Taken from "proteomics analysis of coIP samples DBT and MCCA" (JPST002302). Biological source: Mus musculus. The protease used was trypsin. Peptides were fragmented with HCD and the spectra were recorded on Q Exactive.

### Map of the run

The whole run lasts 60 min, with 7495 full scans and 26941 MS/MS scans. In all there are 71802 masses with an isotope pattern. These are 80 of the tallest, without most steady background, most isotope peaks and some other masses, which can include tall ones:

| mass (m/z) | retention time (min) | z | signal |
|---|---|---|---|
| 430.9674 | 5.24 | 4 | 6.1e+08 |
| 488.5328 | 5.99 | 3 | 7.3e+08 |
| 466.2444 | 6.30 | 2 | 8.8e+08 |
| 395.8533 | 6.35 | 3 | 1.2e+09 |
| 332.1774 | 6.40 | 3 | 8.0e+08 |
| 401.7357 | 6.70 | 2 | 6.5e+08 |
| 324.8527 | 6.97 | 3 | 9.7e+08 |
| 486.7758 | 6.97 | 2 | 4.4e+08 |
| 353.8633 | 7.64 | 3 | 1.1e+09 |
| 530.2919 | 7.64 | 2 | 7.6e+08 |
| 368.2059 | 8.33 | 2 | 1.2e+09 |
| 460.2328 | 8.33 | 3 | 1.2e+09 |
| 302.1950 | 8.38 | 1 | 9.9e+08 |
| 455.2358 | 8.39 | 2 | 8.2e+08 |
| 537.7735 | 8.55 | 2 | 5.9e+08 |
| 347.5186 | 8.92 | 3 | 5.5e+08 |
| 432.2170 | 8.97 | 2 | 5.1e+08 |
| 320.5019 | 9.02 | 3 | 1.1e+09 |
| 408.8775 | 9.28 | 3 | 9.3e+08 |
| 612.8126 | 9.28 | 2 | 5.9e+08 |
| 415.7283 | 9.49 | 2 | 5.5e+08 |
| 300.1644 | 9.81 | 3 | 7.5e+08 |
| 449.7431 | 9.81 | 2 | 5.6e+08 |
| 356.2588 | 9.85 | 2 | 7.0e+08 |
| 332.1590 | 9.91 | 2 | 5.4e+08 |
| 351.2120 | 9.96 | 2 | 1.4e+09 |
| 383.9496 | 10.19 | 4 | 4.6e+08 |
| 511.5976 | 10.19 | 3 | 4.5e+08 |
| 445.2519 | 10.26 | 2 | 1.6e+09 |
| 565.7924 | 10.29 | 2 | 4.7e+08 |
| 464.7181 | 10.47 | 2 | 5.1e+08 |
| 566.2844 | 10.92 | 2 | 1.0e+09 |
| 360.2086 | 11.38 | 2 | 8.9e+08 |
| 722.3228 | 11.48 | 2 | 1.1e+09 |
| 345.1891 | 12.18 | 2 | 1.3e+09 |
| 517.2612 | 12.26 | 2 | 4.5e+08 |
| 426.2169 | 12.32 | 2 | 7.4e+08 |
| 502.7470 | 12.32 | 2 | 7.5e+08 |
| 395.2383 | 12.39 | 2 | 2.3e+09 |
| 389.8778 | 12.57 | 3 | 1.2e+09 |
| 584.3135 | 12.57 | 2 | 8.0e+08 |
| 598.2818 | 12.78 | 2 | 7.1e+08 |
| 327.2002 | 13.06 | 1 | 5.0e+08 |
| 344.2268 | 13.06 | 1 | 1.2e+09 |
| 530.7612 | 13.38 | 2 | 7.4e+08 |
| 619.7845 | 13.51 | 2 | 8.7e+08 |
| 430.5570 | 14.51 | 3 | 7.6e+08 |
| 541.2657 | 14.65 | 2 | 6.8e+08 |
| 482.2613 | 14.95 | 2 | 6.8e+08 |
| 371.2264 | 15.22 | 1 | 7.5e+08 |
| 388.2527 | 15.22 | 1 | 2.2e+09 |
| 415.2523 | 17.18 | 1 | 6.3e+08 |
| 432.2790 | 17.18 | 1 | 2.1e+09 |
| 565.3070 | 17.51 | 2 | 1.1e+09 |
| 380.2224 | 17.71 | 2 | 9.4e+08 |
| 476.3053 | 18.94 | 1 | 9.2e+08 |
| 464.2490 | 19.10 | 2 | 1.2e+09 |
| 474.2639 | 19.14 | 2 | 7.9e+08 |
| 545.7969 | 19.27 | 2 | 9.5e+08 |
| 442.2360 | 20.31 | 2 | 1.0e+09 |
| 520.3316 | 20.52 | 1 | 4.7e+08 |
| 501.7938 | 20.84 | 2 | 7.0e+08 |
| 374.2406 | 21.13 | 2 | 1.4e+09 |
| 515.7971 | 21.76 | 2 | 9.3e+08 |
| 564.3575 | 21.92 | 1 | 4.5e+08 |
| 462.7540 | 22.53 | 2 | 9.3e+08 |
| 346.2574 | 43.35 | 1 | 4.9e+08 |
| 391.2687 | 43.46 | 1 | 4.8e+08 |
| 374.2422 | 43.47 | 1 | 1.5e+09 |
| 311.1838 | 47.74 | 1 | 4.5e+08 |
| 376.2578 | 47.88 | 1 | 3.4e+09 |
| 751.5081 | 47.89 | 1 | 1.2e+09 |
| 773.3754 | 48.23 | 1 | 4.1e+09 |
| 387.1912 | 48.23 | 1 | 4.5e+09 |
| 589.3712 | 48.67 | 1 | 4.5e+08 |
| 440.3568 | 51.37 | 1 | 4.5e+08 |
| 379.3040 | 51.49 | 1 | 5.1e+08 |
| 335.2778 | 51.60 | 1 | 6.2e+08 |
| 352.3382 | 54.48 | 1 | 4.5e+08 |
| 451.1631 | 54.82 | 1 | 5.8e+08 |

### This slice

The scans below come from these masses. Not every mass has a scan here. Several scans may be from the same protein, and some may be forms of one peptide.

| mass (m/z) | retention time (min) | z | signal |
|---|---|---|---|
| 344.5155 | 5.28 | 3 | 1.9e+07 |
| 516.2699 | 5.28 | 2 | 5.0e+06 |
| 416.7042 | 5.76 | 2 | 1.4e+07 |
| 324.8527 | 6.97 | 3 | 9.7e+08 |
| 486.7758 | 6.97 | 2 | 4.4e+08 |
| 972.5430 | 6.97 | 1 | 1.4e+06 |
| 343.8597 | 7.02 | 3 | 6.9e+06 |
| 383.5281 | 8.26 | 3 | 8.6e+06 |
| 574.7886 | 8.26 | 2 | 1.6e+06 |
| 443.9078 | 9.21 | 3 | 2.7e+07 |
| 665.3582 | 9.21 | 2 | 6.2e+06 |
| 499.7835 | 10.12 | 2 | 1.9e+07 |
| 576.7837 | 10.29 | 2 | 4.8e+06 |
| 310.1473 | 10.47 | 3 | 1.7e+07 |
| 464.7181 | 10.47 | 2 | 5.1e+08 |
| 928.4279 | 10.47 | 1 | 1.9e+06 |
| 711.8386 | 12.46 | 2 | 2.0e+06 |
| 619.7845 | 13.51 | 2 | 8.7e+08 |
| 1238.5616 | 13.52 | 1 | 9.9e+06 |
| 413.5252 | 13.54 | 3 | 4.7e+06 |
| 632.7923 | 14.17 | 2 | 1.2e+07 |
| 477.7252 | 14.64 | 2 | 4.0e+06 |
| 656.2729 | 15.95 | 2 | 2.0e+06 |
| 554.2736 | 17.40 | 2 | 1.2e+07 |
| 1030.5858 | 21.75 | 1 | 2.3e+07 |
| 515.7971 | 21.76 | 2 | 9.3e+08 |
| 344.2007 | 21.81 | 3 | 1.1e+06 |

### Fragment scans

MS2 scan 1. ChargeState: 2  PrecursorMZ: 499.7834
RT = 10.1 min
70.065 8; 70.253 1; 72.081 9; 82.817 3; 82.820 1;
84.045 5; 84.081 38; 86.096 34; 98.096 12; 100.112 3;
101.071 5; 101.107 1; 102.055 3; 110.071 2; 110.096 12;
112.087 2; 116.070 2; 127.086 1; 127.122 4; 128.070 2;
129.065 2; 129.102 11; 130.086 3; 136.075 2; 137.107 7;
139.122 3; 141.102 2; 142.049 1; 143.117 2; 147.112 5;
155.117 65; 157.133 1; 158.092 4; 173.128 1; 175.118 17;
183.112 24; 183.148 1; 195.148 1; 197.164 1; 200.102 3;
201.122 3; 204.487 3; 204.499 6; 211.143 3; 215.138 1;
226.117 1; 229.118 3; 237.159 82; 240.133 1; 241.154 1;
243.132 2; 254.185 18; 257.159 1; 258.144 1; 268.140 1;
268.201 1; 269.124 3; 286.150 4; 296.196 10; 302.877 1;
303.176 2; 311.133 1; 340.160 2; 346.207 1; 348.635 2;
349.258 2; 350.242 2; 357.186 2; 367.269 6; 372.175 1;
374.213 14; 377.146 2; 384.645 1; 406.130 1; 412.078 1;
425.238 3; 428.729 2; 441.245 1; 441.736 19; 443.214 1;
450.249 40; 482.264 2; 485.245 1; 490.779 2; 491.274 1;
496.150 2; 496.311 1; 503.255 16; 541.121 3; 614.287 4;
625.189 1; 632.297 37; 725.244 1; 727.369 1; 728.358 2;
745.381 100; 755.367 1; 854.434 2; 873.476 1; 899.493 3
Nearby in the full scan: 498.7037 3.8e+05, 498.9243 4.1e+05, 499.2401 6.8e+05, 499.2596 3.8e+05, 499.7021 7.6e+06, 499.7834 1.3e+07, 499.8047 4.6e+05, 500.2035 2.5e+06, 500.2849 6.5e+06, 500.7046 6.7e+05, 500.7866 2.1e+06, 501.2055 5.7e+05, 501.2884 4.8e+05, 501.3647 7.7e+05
Identified fragments: y1 at 175.12 | y2 at 303.18 | y3 at 374.21 | y4 at 503.26 | y5 at 632.30 | y6 at 745.38 | y7 at 873.48 | b2 at 254.19 | b3 at 367.27 | b4 at 496.31 | y1-NH3 at 158.09 | y2-NH3 at 286.15 | y3-NH3 at 357.19 | y4-H2O at 485.25 | y5-H2O at 614.29 | y6-H2O at 727.37 | y6-NH3 at 728.36 | y7-NH3^2 at 428.73 | b2-NH3 at 237.16 | b3-H2O at 349.26 | b3-NH3 at 350.24 | a1 at 98.10 | precursor-H2O^2 at 490.78 | precursor-NH3^2 at 491.27 | int(AQ) at 200.10 | int(LE-CO) at 215.14 | int(LE) at 243.13 | int(LEE) at 372.18 | int(LEEA) at 443.21 | immonium V at 72.08 | immonium E-H2O at 84.05 | immonium K-NH3 at 84.08 | immonium L/I at 86.10 | immonium Q at 101.07 | immonium K at 101.11 | immonium E at 102.06 | immonium R-NH3 at 112.09
Possible identities:
* (+26.02)-VKLEEAQR - 60%
Protein: Myosin-6 (Myh6, Q02566), if the peptide is right

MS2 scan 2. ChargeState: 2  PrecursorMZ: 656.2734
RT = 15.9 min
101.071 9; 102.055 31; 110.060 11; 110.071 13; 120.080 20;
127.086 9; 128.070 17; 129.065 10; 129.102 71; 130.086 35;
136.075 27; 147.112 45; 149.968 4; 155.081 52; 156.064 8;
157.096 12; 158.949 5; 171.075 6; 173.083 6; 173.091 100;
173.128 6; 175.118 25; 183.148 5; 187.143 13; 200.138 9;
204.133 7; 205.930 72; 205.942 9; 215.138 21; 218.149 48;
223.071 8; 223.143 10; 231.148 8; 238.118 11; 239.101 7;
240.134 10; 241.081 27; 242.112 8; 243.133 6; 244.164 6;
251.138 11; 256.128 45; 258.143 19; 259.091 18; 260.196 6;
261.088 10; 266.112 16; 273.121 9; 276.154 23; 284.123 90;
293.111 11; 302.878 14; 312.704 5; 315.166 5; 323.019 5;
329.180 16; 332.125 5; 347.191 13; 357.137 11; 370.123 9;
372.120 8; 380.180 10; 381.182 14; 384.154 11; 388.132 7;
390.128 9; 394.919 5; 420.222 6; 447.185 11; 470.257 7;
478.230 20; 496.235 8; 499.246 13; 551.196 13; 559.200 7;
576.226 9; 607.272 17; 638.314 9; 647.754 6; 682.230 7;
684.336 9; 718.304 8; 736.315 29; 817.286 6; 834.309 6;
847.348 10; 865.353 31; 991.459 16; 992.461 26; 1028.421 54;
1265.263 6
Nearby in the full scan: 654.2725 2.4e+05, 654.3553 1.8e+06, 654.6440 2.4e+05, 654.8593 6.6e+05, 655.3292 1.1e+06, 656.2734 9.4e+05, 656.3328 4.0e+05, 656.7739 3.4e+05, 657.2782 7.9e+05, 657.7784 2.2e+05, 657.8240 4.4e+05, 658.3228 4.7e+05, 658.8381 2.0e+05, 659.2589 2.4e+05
Identified fragments: y1 at 147.11 | y2 at 218.15 | y3 at 347.19 | y4 at 478.23 | y5 at 607.27 | y6 at 736.32 | y7 at 865.35 | y8 at 1028.42 | b1 at 156.06 | b2 at 284.12 | b3 at 447.19 | b4 at 576.23 | b6 at 834.31 | y1-H2O at 129.10 | y1-NH3 at 130.09 | y2-H2O at 200.14 | y3-H2O at 329.18 | y6-H2O at 718.30 | y7-H2O at 847.35 | b2-H2O at 266.11 | b4-NH3 at 559.20 | b6-NH3 at 817.29 | a1 at 128.07 | a2 at 256.13 | precursor-NH3^2 at 647.75 | int(MEA) at 332.13 | int(EEE-H2O) at 370.12 | int(EEM-H2O) at 372.12 | int(EEE) at 388.13 | int(EEM) at 390.13 | int(YEEE) at 551.20 | immonium Q at 101.07 | immonium E at 102.06 | immonium Y at 136.08
Possible identities:
* (+26.02)-EQYEEEMEAK - 90%
Protein: Myosin-6 (Myh6, Q02566)

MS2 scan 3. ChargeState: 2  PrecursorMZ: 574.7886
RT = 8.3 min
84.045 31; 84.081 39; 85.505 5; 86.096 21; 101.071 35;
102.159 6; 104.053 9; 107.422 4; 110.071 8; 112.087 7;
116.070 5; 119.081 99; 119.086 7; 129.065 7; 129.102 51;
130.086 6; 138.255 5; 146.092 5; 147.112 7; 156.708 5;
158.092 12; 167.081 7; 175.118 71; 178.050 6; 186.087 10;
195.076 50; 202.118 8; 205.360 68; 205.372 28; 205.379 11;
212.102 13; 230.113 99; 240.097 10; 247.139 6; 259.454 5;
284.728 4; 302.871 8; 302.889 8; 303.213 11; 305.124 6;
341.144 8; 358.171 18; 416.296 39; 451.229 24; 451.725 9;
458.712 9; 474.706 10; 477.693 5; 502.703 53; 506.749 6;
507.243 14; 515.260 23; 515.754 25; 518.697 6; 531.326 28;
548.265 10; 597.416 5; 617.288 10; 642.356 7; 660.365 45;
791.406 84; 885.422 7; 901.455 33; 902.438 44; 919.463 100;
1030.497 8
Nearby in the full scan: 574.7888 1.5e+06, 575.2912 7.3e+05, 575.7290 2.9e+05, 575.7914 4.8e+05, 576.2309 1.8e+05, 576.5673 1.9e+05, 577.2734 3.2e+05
Identified fragments: y1 at 175.12 | y2 at 303.21 | y3 at 416.30 | y4 at 531.33 | y5 at 660.37 | y6 at 791.41 | y7 at 919.46 | b2 at 230.11 | b3 at 358.17 | y1-NH3 at 158.09 | y5-H2O at 642.36 | y7-H2O at 901.46 | y7-NH3 at 902.44 | y7-H2O^2 at 451.23 | y7-NH3^2 at 451.73 | y8-NH3 at 1030.50 | y8-H2O^2 at 515.26 | y8-NH3^2 at 515.75 | b2-H2O at 212.10 | b3-NH3 at 341.14 | a2 at 202.12 | immonium E-H2O at 84.05 | immonium K-NH3 at 84.08 | immonium L/I at 86.10 | immonium Q at 101.07 | immonium M at 104.05 | immonium R-NH3 at 112.09
Possible identities:
* TQQMEDLKR - 99%
Protein: Myosin-6 (Myh6, Q02566)

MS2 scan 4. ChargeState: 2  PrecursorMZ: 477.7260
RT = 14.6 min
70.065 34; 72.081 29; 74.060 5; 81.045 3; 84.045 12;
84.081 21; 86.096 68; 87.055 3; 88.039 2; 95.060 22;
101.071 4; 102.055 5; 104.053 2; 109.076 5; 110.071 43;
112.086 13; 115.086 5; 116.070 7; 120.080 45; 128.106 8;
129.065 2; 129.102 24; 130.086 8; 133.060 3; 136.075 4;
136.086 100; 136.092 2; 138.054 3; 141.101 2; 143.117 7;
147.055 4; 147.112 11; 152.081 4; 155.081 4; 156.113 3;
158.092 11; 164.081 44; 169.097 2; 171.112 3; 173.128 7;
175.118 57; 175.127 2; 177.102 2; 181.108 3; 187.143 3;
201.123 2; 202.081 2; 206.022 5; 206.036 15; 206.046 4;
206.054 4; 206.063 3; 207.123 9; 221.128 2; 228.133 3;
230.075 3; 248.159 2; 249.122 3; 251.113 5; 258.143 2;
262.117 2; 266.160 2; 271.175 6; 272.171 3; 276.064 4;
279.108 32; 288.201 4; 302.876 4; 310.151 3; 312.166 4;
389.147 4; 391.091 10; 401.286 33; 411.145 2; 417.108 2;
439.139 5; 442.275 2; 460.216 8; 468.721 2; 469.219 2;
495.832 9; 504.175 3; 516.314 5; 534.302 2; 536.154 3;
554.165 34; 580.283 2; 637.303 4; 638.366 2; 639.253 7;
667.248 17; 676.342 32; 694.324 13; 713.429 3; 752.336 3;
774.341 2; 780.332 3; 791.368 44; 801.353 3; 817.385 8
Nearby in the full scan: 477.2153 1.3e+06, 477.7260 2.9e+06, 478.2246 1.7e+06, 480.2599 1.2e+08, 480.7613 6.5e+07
Identified fragments: y1 at 175.12 | y2 at 288.20 | y3 at 401.29 | y4 at 516.31 | y5 at 676.34 | y6 at 791.37 | b1 at 164.08 | b2 at 279.11 | b3 at 439.14 | b4 at 554.17 | b5 at 667.25 | b6 at 780.33 | y1-NH3 at 158.09 | y2-NH3 at 271.18 | y6-NH3 at 774.34 | b4-H2O at 536.15 | a1 at 136.09 | a2 at 251.11 | a3 at 411.15 | a5 at 639.25 | a6 at 752.34 | precursor-H2O^2 at 468.72 | int(DC(+57.02)) at 276.06 | int(C(+57.02)DL) at 389.15 | int(DC(+57.02)D) at 391.09 | int(DC(+57.02)DL) at 504.18 | immonium L/I at 86.10 | immonium D at 88.04 | immonium H at 110.07 | immonium R-NH3 at 112.09 | precursor-H2O^2 13C at 469.22
Possible identities:
* (+26.02)-HDC(+57.02)DLLR - 80%
Protein: Myosin-6 (Myh6, Q02566) (or a close relative), if the peptide is right

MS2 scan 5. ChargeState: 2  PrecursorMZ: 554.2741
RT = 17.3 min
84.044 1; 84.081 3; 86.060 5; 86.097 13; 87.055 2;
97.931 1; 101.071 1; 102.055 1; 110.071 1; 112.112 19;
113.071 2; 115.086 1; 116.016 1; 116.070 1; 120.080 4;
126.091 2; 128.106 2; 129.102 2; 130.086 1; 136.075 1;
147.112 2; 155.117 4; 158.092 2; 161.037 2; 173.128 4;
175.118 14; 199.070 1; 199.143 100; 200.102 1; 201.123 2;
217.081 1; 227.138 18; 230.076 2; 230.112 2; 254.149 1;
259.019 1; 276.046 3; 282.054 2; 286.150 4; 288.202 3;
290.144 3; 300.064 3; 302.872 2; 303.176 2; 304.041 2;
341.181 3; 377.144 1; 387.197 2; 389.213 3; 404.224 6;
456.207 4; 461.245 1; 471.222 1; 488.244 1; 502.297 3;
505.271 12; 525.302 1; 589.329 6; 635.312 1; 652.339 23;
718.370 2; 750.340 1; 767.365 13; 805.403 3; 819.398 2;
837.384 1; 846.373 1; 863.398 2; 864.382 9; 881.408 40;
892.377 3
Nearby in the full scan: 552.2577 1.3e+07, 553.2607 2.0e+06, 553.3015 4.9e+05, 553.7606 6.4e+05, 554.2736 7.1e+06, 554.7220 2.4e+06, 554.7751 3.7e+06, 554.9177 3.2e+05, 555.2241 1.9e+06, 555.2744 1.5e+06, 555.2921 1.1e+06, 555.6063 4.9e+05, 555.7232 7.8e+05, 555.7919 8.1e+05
Identified fragments: y1 at 175.12 | y2 at 303.18 | y3 at 404.22 | y4 at 505.27 | y5 at 652.34 | y6 at 767.37 | y7 at 881.41 | b2 at 227.14 | b3 at 341.18 | b4 at 456.21 | y1-NH3 at 158.09 | y2-NH3 at 286.15 | y3-NH3 at 387.20 | y4-NH3 at 488.24 | y5-NH3 at 635.31 | y6-NH3 at 750.34 | y7-H2O at 863.40 | y7-NH3 at 864.38 | a1 at 86.06 | a2 at 199.14 | int(ND) at 230.08 | int(TQ) at 230.11 | int(NDF) at 377.14 | immonium Q-NH3 at 84.04 | immonium L/I at 86.10 | immonium N at 87.06 | immonium Q at 101.07 | immonium F at 120.08
Possible identities:
* (+26.02)-SLNDFTTQR - 80%
Protein: Myosin-6 (Myh6, Q02566), if the peptide is right

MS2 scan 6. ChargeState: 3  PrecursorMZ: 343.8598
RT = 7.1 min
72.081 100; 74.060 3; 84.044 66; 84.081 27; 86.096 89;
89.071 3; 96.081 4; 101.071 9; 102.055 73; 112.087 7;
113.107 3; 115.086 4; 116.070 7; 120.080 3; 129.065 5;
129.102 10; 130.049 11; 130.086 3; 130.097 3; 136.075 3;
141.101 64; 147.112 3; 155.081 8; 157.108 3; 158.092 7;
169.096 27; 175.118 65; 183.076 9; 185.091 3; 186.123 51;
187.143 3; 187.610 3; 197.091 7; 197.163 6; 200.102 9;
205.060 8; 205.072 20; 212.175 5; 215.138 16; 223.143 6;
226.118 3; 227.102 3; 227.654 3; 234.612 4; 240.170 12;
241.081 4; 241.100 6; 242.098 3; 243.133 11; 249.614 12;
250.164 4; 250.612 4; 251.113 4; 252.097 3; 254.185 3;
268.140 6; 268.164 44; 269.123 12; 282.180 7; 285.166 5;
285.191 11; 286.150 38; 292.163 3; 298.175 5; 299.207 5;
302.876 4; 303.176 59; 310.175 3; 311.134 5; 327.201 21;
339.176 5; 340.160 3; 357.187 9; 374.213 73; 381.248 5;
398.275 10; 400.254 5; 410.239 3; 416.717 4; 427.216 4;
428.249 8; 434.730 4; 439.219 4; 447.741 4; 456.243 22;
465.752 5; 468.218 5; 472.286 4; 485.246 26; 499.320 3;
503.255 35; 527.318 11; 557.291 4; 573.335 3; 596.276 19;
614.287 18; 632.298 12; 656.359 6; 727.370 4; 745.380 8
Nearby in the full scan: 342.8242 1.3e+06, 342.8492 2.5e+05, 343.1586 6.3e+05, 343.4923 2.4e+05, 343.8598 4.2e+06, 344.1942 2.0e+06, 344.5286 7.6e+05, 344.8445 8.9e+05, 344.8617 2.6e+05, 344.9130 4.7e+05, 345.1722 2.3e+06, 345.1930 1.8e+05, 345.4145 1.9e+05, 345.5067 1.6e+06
Identified fragments: y1 at 175.12 | y2 at 303.18 | y3 at 374.21 | y3^2 at 187.61 | y4 at 503.26 | y5 at 632.30 | y6 at 745.38 | y7^2 at 465.75 | b2 at 285.19 | b3 at 398.28 | b4 at 527.32 | b5 at 656.36 | y1-H2O at 157.11 | y1-NH3 at 158.09 | y2-H2O at 285.17 | y2-NH3 at 286.15 | y3-NH3 at 357.19 | y4-H2O at 485.25 | y5-H2O at 614.29 | y6-H2O at 727.37 | b2-NH3 at 268.16 | b3-NH3 at 381.25 | a4 at 499.32 | int(AQ) at 200.10 | int(LE-CO) at 215.14 | int(LE) at 243.13 | int(K(+57.02)L) at 299.21 | int(K(+57.02)LE-H2O) at 410.24 | int(K(+57.02)LE) at 428.25 | int(K(+57.02)LEE) at 557.29 | immonium V at 72.08 | immonium E-H2O at 84.04 | immonium L/I at 86.10 | immonium Q at 101.07 | immonium E at 102.06 | immonium R-NH3 at 112.09
Possible identities:
* VK(+57.02)LEEAQR - 90%
Protein: Myosin-6 (Myh6, Q02566)

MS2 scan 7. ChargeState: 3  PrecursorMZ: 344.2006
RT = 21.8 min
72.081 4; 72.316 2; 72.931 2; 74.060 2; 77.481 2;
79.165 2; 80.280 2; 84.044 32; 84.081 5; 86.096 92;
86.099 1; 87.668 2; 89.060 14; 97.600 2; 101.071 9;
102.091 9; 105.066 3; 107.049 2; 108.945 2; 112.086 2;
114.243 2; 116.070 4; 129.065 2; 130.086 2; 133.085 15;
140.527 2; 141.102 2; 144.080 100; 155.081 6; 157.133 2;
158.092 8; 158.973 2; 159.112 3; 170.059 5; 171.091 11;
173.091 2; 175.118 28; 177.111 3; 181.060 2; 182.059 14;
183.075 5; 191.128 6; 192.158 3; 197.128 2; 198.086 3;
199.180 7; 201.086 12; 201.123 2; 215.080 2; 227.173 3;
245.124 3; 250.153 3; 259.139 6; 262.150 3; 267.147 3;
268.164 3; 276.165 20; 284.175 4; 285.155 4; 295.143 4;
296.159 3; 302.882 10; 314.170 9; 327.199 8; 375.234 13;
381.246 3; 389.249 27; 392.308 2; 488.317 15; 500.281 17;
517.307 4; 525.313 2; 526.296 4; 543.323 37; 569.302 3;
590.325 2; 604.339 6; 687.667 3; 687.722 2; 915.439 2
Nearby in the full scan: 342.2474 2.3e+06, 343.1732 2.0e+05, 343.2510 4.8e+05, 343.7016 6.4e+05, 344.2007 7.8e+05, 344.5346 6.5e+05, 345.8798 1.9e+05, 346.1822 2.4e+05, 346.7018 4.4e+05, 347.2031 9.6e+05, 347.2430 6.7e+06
Identified fragments: y1 at 175.12 | y2 at 276.17 | y3 at 389.25 | y4 at 517.31 | y5 at 604.34 | b2 at 201.09 | b3 at 314.17 | y1-NH3 at 158.09 | y2-NH3 at 259.14 | y4-NH3 at 500.28 | y4-H2O^2 at 250.15 | b2-H2O at 183.08 | b3-H2O at 296.16 | a2 at 173.09 | immonium T at 74.06 | immonium E-H2O at 84.04 | immonium L/I at 86.10 | immonium Q at 101.07 | immonium R-NH3 at 112.09
Possible identities:
* EALISQLTR - 99%
Protein: Myosin-6 (Myh6, Q02566) (or a close relative)

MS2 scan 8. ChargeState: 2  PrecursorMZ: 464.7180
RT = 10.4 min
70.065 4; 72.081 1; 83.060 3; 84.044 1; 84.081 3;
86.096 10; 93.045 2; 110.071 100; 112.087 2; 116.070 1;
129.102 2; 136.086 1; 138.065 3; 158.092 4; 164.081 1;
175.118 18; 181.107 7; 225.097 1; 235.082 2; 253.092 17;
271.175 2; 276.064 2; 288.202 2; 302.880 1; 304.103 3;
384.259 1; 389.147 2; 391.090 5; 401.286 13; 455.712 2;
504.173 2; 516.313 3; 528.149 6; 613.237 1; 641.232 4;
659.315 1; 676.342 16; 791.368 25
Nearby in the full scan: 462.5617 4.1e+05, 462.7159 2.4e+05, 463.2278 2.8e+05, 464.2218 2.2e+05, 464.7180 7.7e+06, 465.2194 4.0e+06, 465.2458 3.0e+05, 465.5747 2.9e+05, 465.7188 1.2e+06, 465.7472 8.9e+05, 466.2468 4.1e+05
Identified fragments: y1 at 175.12 | y2 at 288.20 | y3 at 401.29 | y4 at 516.31 | y5 at 676.34 | y6 at 791.37 | b2 at 253.09 | b4 at 528.15 | b5 at 641.23 | y1-NH3 at 158.09 | y2-NH3 at 271.18 | y3-NH3 at 384.26 | y5-NH3 at 659.32 | b2-H2O at 235.08 | a2 at 225.10 | a5 at 613.24 | precursor-H2O^2 at 455.71 | int(DC(+57.02)) at 276.06 | int(C(+57.02)DL) at 389.15 | int(DC(+57.02)D) at 391.09 | int(DC(+57.02)DL) at 504.17 | immonium L/I at 86.10 | immonium H at 110.07 | immonium R-NH3 at 112.09
Possible identities:
* HDC(+57.02)DLLR - 99%
Protein: Myosin-6 (Myh6, Q02566) (or a close relative)

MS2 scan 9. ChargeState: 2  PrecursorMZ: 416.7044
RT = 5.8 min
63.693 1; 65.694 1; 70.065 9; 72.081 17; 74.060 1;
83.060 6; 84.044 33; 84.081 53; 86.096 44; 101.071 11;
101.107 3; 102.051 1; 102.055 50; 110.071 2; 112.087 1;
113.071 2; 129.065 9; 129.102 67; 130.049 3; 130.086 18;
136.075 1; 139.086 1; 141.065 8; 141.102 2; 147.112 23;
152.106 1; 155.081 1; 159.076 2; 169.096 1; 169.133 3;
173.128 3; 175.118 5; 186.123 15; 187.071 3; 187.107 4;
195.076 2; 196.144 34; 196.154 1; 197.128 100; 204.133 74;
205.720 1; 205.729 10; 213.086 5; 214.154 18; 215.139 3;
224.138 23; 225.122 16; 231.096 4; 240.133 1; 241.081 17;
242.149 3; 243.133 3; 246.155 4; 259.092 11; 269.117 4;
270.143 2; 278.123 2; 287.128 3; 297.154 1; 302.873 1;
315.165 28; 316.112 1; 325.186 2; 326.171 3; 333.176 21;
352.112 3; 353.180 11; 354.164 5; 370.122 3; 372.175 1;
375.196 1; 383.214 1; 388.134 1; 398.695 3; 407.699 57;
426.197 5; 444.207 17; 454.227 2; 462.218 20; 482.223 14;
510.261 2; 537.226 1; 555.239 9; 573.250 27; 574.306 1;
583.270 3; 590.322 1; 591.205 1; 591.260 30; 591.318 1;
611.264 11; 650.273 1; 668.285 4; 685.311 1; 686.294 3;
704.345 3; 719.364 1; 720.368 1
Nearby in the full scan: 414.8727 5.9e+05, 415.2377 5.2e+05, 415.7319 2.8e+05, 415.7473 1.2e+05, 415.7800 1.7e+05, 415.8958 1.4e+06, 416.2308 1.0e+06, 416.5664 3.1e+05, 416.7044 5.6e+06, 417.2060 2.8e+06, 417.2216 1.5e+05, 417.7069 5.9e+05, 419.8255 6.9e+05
Identified fragments: y1 at 147.11 | y2 at 204.13 | y3 at 333.18 | y4 at 462.22 | y5 at 591.26 | y6 at 704.35 | b2 at 242.15 | b6 at 686.29 | y1-H2O at 129.10 | y1-NH3 at 130.09 | y2-H2O at 186.12 | y2-NH3 at 187.11 | y3-H2O at 315.17 | y4-H2O at 444.21 | y5-H2O at 573.25 | y5-H2O^2 at 287.13 | b2-H2O at 224.14 | b2-NH3 at 225.12 | b3-H2O at 353.18 | b3-NH3 at 354.16 | b4-H2O at 482.22 | b5-H2O at 611.26 | b6-H2O at 668.29 | a1 at 101.07 | a2 at 214.15 | precursor-H2O^2 at 407.70 | int(EG-CO) at 159.08 | int(EG) at 187.07 | int(LE-CO) at 215.14 | int(EE-CO) at 231.10 | int(EE-H2O) at 241.08 | int(LE) at 243.13 | int(EE) at 259.09 | int(EEG) at 316.11 | int(EEE-H2O) at 370.12 | int(LEE) at 372.18 | int(EEE) at 388.13 | immonium E-H2O at 84.04 | immonium K-NH3 at 84.08 | immonium L/I at 86.10 | immonium K at 101.11 | immonium E at 102.06
Possible identities:
* QLEEEGK - 99%
Protein: Myosin-6 (Myh6, Q02566)

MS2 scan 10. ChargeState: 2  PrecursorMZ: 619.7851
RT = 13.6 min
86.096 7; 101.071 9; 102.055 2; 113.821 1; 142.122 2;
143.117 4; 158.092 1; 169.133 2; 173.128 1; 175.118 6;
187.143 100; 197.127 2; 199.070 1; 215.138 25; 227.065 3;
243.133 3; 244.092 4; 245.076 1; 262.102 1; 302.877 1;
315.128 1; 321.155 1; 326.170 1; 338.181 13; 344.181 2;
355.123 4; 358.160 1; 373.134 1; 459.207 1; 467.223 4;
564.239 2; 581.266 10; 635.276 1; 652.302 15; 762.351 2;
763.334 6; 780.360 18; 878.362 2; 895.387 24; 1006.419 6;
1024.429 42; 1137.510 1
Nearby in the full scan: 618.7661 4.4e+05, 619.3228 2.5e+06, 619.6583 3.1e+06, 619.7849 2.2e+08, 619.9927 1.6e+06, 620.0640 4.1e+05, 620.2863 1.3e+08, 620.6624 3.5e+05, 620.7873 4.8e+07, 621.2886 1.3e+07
Identified fragments: y1 at 175.12 | y2 at 338.18 | y3 at 467.22 | y4 at 581.27 | y5 at 652.30 | y6 at 780.36 | y7 at 895.39 | y8 at 1024.43 | y9 at 1137.51 | b2 at 215.14 | b3 at 344.18 | b4 at 459.21 | y1-NH3 at 158.09 | y2-NH3 at 321.16 | y4-NH3 at 564.24 | y5-NH3 at 635.28 | y6-H2O at 762.35 | y6-NH3 at 763.33 | y7-NH3 at 878.36 | y8-H2O at 1006.42 | b2-H2O at 197.13 | b3-H2O at 326.17 | a2 at 187.14 | int(ED-H2O) at 227.07 | int(LE) at 243.13 | int(DQ) at 244.09 | int(ED) at 245.08 | int(DQA) at 315.13 | int(EDQ-H2O) at 355.12 | int(LED) at 358.16 | int(EDQ) at 373.13 | immonium L/I at 86.10 | immonium Q at 101.07 | immonium E at 102.06
Possible identities:
* TLEDQANEYR - 99%
Protein: Myosin-6 (Myh6, Q02566)

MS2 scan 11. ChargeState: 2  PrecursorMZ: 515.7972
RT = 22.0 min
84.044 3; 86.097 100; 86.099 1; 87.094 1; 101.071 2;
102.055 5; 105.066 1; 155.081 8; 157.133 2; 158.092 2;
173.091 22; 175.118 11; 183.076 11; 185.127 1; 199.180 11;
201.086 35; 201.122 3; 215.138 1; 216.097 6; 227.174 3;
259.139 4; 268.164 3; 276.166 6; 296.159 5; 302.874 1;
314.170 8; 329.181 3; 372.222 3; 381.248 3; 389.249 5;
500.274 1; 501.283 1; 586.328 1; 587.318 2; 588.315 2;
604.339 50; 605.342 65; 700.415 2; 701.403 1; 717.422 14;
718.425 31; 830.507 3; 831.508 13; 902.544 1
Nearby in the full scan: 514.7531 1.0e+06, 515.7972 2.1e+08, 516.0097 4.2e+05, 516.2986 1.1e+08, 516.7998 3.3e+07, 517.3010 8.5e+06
Same neutral mass as scan 7, in a different charge state and at about the same time. The peaks in common include scan 7's b2, b3, y1, y2, y3 and y5.
Identified fragments: y1 at 175.12 | y2 at 276.17 | y3 at 389.25 | y5 at 604.34 | y6 at 717.42 | y7 at 830.51 | b2 at 201.09 | b3 at 314.17 | y1-NH3 at 158.09 | y2-NH3 at 259.14 | y3-NH3 at 372.22 | y5-H2O at 586.33 | b2-H2O at 183.08 | b3-H2O at 296.16 | a1 at 102.06 | a2 at 173.09 | int(AL-CO) at 157.13 | int(AL) at 185.13 | int(LI-CO) at 199.18 | int(IS) at 201.12 | int(LT) at 215.14 | int(SQ) at 216.10 | int(LI) at 227.17 | int(ISQ) at 329.18 | immonium E-H2O at 84.04 | immonium L/I at 86.10 | immonium Q at 101.07
Possible identities:
* EALISQLTR - 99%
Protein: Myosin-6 (Myh6, Q02566) (or a close relative)

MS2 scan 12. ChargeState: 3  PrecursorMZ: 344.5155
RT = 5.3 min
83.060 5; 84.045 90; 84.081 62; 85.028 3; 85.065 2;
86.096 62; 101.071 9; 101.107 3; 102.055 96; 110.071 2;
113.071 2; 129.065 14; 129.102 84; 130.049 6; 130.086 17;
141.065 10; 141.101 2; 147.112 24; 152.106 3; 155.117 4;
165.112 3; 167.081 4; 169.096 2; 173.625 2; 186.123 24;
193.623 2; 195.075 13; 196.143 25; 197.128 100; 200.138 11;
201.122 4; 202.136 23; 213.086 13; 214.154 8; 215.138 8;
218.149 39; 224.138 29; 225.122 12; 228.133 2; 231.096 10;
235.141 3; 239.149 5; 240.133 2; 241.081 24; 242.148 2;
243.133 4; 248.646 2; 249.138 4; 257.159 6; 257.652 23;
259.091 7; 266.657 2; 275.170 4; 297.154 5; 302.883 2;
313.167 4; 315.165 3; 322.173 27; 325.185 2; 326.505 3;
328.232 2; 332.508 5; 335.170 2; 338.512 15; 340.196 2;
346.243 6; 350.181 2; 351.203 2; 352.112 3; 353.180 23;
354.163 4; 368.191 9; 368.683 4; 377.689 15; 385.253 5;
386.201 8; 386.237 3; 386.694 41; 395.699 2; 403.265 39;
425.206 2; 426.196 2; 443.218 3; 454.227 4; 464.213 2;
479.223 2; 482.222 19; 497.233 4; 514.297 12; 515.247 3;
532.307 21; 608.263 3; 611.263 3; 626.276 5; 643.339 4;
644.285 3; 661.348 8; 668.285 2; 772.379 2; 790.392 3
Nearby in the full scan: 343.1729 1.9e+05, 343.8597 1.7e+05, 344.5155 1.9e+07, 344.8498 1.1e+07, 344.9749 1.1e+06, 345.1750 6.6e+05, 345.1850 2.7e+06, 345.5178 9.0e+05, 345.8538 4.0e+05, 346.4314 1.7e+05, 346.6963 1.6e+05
Against scan 9, this peptide measures about 199.13 Da heavier. The peaks in common include scan 9's b2 and y1. Shifted by that mass: scan 9's y2 to 403.27 (y4 here), y3 to 532.31 (y5 here), y4 to 661.35 (y6 here), y5 to 790.39 (y7 here).
Identified fragments: y1 at 147.11 | y2 at 218.15 | y3 at 346.24 | y3^2 at 173.63 | y4 at 403.27 | y4^2 at 202.14 | y5 at 532.31 | y5^2 at 266.66 | y6 at 661.35 | y7 at 790.39 | y7^2 at 395.70 | b2 at 242.15 | b8^2 at 443.22 | y1-H2O at 129.10 | y1-NH3 at 130.09 | y2-H2O at 200.14 | y2-NH3 at 201.12 | y3-H2O at 328.23 | y3-NH3^2 at 165.11 | y4-H2O at 385.25 | y4-NH3 at 386.24 | y4-NH3^2 at 193.62 | y5-H2O at 514.30 | y5-H2O^2 at 257.65 | y6-H2O at 643.34 | y6-H2O^2 at 322.17 | y7-H2O at 772.38 | y7-H2O^2 at 386.69 | b2-H2O at 224.14 | b2-NH3 at 225.12 | b3-H2O at 353.18 | b3-NH3 at 354.16 | b4-H2O at 482.22 | b5-H2O at 611.26 | b6-H2O at 668.29 | a1 at 101.07 | a2 at 214.15 | precursor-H2O^3 at 338.51 | int(GKA) at 257.16 | int(EGK-H2O) at 297.15 | int(EGK) at 315.17 | int(EGKA) at 386.20 | immonium E-H2O at 84.05 | immonium K-NH3 at 84.08 | immonium L/I at 86.10 | immonium K at 101.11 | immonium E at 102.06
Possible identities:
* QLEEEGKAK - 99%
Protein: Myosin-6 (Myh6, Q02566)

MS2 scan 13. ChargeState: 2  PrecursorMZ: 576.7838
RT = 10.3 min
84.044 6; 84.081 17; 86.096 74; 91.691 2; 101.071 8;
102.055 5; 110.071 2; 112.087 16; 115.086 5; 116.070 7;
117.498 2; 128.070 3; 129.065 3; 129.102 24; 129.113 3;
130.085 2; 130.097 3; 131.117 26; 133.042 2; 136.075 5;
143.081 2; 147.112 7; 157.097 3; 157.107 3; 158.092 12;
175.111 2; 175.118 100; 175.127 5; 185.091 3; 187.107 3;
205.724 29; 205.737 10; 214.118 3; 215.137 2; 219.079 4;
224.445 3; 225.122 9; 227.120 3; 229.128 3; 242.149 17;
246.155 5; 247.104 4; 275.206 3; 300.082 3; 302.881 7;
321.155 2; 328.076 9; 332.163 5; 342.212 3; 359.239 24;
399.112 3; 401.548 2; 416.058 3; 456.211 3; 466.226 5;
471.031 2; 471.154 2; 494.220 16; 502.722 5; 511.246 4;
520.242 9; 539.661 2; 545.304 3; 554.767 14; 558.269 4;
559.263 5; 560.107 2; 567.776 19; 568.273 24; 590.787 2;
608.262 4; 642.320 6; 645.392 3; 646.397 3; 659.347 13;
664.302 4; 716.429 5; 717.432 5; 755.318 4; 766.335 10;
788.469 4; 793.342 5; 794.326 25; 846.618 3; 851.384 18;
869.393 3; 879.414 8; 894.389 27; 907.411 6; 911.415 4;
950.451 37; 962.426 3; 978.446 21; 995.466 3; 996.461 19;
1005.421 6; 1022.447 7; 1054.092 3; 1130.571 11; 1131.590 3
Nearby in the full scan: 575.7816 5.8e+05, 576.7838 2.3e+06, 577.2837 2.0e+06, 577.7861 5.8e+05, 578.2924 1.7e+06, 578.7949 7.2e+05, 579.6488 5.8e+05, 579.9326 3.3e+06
Identified fragments: y1 at 175.12 | y2 at 246.16 | y3 at 359.24 | y5 at 545.30 | y6 at 659.35 | y8 at 911.42 | y8^2 at 456.21 | y9^2 at 520.24 | b2 at 242.15 | b4 at 494.22 | b5 at 608.26 | b7 at 794.33 | b8 at 907.41 | b9 at 978.45 | y1-H2O at 157.11 | y1-NH3 at 158.09 | y2-NH3 at 229.13 | y3-NH3 at 342.21 | y6-NH3 at 642.32 | y7-NH3 at 793.34 | y8-NH3 at 894.39 | y9-NH3 at 1022.45 | b2-NH3 at 225.12 | a4 at 466.23 | a7 at 766.34 | a8 at 879.41 | a9 at 950.45 | precursor-H2O^2 at 567.78 | precursor-NH3^2 at 568.27 | immonium E-H2O at 84.04 | immonium L/I at 86.10 | immonium Q at 101.07 | immonium E at 102.06 | immonium R-NH3 at 112.09 | immonium R at 129.11
Possible identities:
* LQTENGELAR with a sodium ion in place of a proton (+21.982 Da) (unlocalised) - 90%
Protein: Myosin-6 (Myh6, Q02566)

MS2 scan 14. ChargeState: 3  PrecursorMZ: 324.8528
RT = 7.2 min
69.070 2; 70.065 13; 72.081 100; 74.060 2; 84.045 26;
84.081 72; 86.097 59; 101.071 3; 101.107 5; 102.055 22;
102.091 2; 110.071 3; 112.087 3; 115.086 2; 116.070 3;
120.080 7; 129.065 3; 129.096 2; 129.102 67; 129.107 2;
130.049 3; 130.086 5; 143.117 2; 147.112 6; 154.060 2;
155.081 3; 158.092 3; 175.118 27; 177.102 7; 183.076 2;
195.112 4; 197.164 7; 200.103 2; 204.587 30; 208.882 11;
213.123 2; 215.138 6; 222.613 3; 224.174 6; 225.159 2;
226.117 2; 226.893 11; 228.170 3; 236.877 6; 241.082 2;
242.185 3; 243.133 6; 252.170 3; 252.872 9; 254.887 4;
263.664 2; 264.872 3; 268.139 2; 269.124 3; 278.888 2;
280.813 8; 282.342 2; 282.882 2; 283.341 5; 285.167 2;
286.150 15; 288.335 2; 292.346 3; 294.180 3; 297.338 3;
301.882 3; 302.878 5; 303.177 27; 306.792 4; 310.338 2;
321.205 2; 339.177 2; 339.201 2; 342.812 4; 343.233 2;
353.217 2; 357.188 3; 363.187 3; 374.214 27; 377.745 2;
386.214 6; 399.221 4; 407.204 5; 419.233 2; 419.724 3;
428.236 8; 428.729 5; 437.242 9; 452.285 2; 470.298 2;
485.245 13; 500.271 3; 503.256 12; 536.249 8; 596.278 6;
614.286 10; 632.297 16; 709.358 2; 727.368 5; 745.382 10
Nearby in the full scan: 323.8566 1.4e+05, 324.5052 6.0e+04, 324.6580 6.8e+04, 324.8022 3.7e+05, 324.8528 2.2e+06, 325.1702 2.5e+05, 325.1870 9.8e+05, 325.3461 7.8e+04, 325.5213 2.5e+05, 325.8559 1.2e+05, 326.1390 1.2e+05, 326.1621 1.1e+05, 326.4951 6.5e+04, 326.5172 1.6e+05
Compared with scan 6, this peptide measures about 57.02 Da lighter. Recurring here: that scan's y1, y2, y3, y4, y5 and y6. Moved by the same mass, divided by the ion's charge: scan 6's b2 to 228.17, b4 to 470.30, y7^2 to 437.24.
Identified fragments: y1 at 175.12 | y2 at 303.18 | y3 at 374.21 | y4 at 503.26 | y5 at 632.30 | y6 at 745.38 | y7^2 at 437.24 | b2 at 228.17 | b4 at 470.30 | y1-NH3 at 158.09 | y2-H2O at 285.17 | y2-NH3 at 286.15 | y3-NH3 at 357.19 | y4-H2O at 485.25 | y5-H2O at 614.29 | y6-H2O at 727.37 | y7-H2O^2 at 428.24 | y7-NH3^2 at 428.73 | b4-H2O at 452.29 | int(AQ) at 200.10 | int(LE-CO) at 215.14 | int(KL) at 242.19 | int(LE) at 243.13 | int(KLEE) at 500.27 | immonium V at 72.08 | immonium E-H2O at 84.05 | immonium K-NH3 at 84.08 | immonium L/I at 86.10 | immonium Q at 101.07 | immonium K at 101.11 | immonium E at 102.06 | immonium R-NH3 at 112.09
Possible identities:
* VKLEEAQR - 99%
Protein: Myosin-6 (Myh6, Q02566)

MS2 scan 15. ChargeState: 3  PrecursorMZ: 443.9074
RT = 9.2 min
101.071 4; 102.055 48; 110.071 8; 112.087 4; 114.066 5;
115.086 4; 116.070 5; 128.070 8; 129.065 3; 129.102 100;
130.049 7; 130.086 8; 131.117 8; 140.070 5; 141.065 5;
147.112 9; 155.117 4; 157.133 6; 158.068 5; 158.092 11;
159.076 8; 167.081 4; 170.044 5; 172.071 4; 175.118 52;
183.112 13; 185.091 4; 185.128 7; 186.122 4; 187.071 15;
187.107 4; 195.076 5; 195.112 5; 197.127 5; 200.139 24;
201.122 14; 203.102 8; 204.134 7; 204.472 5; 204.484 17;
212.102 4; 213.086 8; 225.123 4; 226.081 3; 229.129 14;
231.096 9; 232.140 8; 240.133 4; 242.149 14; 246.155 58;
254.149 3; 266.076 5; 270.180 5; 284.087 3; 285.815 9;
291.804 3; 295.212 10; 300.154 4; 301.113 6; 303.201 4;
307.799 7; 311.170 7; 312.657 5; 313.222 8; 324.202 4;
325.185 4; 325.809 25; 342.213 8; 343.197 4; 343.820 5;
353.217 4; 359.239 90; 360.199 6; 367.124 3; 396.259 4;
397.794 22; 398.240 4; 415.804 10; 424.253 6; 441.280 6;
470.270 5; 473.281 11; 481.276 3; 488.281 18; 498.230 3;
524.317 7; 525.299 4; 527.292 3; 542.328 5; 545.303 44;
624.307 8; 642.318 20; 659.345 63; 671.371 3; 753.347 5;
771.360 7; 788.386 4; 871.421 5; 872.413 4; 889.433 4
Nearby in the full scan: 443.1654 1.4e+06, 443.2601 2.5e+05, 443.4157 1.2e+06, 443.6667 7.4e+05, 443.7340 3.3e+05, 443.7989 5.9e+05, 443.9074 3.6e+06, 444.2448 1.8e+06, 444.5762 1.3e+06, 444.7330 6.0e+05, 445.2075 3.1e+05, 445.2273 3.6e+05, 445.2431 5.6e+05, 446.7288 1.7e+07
Compared with scan 13, the neutral mass is about 177.15 Da heavier. Shared peaks include that scan's y1, y2, y3, y5 and y6. Shifted by that mass: that scan's b4 to 671.37 (b6 here).
Identified fragments: y1 at 175.12 | y2 at 246.16 | y3 at 359.24 | y4 at 488.28 | y5 at 545.30 | y6 at 659.35 | y7 at 788.39 | y8 at 889.43 | b2 at 200.14 | b3 at 313.22 | b4 at 441.28 | b5 at 542.33 | b6 at 671.37 | y1-NH3 at 158.09 | y2-NH3 at 229.13 | y3-NH3 at 342.21 | y4-H2O at 470.27 | y5-H2O at 527.29 | y6-NH3 at 642.32 | y7-NH3 at 771.36 | y8-H2O at 871.42 | y8-NH3 at 872.41 | b2-NH3 at 183.11 | b3-H2O at 295.21 | b4-NH3 at 424.25 | b5-H2O at 524.32 | b5-NH3 at 525.30 | int(LA-CO) at 157.13 | int(GE-CO) at 159.08 | int(NG) at 172.07 | int(LA) at 185.13 | int(GE) at 187.07 | int(TE-CO) at 203.10 | int(TE-H2O) at 213.09 | int(TE) at 231.10 | int(LQ) at 242.15 | int(GEL) at 300.15 | int(ENG) at 301.11 | int(LQT-H2O) at 325.19 | int(LQT) at 343.20 | immonium Q at 101.07 | immonium E at 102.06 | immonium R-NH3 at 112.09
Possible identities:
* AKLQTENGELAR - 98%
Protein: Myosin-6 (Myh6, Q02566)

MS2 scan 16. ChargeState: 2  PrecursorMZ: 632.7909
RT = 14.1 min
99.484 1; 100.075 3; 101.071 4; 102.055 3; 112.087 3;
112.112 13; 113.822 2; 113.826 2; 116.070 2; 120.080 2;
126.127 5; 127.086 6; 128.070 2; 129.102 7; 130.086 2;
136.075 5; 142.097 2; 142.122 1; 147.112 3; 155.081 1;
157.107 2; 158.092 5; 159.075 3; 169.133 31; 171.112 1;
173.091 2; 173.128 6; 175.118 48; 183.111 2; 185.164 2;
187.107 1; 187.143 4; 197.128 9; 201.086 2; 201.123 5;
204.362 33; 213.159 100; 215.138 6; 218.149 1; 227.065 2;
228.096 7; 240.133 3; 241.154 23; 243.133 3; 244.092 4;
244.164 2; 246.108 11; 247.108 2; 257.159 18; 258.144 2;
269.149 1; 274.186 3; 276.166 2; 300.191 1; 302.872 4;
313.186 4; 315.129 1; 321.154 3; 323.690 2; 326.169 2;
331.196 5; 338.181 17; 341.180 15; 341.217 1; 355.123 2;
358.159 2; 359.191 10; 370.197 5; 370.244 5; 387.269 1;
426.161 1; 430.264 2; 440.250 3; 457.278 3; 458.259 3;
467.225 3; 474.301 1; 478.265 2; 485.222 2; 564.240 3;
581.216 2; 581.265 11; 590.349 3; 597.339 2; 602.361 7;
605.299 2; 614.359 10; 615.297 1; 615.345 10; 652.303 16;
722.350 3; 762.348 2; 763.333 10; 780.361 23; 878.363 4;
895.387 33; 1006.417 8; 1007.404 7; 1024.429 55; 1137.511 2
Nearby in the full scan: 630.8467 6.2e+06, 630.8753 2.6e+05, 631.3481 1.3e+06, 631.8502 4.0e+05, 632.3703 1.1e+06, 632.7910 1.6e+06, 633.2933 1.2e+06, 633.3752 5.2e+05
Compared with scan 10, this peptide measures about 26.01 Da heavier. Recurring here: scan 10's y2, y3, y4, y5, y6, y7, y8 and y9. Shifted by that mass: that scan's b2 to 241.15, b3 to 370.20, b4 to 485.22.
Identified fragments: y1 at 175.12 | y2 at 338.18 | y3 at 467.23 | y4 at 581.27 | y5 at 652.30 | y6 at 780.36 | y7 at 895.39 | y8 at 1024.43 | y9 at 1137.51 | b1 at 128.07 | b2 at 241.15 | b3 at 370.20 | b4 at 485.22 | y1-H2O at 157.11 | y1-NH3 at 158.09 | y2-NH3 at 321.15 | y4-NH3 at 564.24 | y6-H2O at 762.35 | y6-NH3 at 763.33 | y7-NH3 at 878.36 | y8-H2O at 1006.42 | y8-NH3 at 1007.40 | a1 at 100.08 | a2 at 213.16 | int(LE-CO) at 215.14 | int(LE) at 243.13 | int(DQ) at 244.09 | int(DQA) at 315.13 | int(LED) at 358.16 | immonium Q at 101.07 | immonium E at 102.06 | immonium R-NH3 at 112.09 | immonium Y at 136.08
Possible identities:
* (+26.02)-TLEDQANEYR - 80%
Protein: Myosin-6 (Myh6, Q02566), if the peptide is right

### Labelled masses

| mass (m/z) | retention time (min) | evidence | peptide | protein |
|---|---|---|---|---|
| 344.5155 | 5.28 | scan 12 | QLEEEGKAK | Myh6 |
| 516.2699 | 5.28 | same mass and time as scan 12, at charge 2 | QLEEEGKAK | Myh6 |
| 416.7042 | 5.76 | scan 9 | QLEEEGK | Myh6 |
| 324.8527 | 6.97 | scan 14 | VKLEEAQR | Myh6 |
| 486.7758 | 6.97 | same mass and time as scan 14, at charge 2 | VKLEEAQR | Myh6 |
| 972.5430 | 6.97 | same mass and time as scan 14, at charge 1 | VKLEEAQR | Myh6 |
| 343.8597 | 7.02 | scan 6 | VK(+57.02)LEEAQR | Myh6 |
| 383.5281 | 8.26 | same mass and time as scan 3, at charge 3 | TQQMEDLKR | Myh6 |
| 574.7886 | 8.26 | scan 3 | TQQMEDLKR | Myh6 |
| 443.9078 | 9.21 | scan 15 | AKLQTENGELAR | Myh6 |
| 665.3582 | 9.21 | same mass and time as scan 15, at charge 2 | AKLQTENGELAR | Myh6 |
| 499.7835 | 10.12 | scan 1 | (+26.02)-VKLEEAQR (uncertain) | Myh6, if the peptide is right |
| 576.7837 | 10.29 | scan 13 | LQTENGELAR plus a sodium ion in place of a proton (+21.982 Da), site not determined | Myh6 |
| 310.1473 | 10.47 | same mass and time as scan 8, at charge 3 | HDC(+57.02)DLLR | Myh6 (or a close relative) |
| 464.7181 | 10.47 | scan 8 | HDC(+57.02)DLLR | Myh6 (or a close relative) |
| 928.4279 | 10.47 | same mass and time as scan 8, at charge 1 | HDC(+57.02)DLLR | Myh6 (or a close relative) |
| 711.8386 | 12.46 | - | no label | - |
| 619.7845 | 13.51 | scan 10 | TLEDQANEYR | Myh6 |
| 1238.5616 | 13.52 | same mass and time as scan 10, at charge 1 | TLEDQANEYR | Myh6 |
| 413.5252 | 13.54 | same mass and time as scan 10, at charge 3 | TLEDQANEYR | Myh6 |
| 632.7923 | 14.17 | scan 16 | (+26.02)-TLEDQANEYR (uncertain) | Myh6, if the peptide is right |
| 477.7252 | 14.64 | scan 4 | (+26.02)-HDC(+57.02)DLLR (uncertain) | Myh6 (or a close relative), if the peptide is right |
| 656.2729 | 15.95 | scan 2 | (+26.02)-EQYEEEMEAK | Myh6 |
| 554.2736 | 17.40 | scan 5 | (+26.02)-SLNDFTTQR (uncertain) | Myh6, if the peptide is right |
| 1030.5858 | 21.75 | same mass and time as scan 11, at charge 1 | EALISQLTR | Myh6 (or a close relative) |
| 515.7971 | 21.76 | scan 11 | EALISQLTR | Myh6 (or a close relative) |
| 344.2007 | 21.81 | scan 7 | EALISQLTR | Myh6 (or a close relative) |

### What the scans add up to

- Scans 2, 3, 6, 7, 8, 9, 10, 11, 12, 13, 14 and 15: 10 peptides of Myosin-6 (Myh6, Q02566). These scans cover residues 1253-1270, 1280-1291, 1297-1305, 1311-1328 and 1340-1356 of its 1938 residues. 2 of the peptides could also come from a close relative. Scans 1, 4, 5 and 16 may belong here too.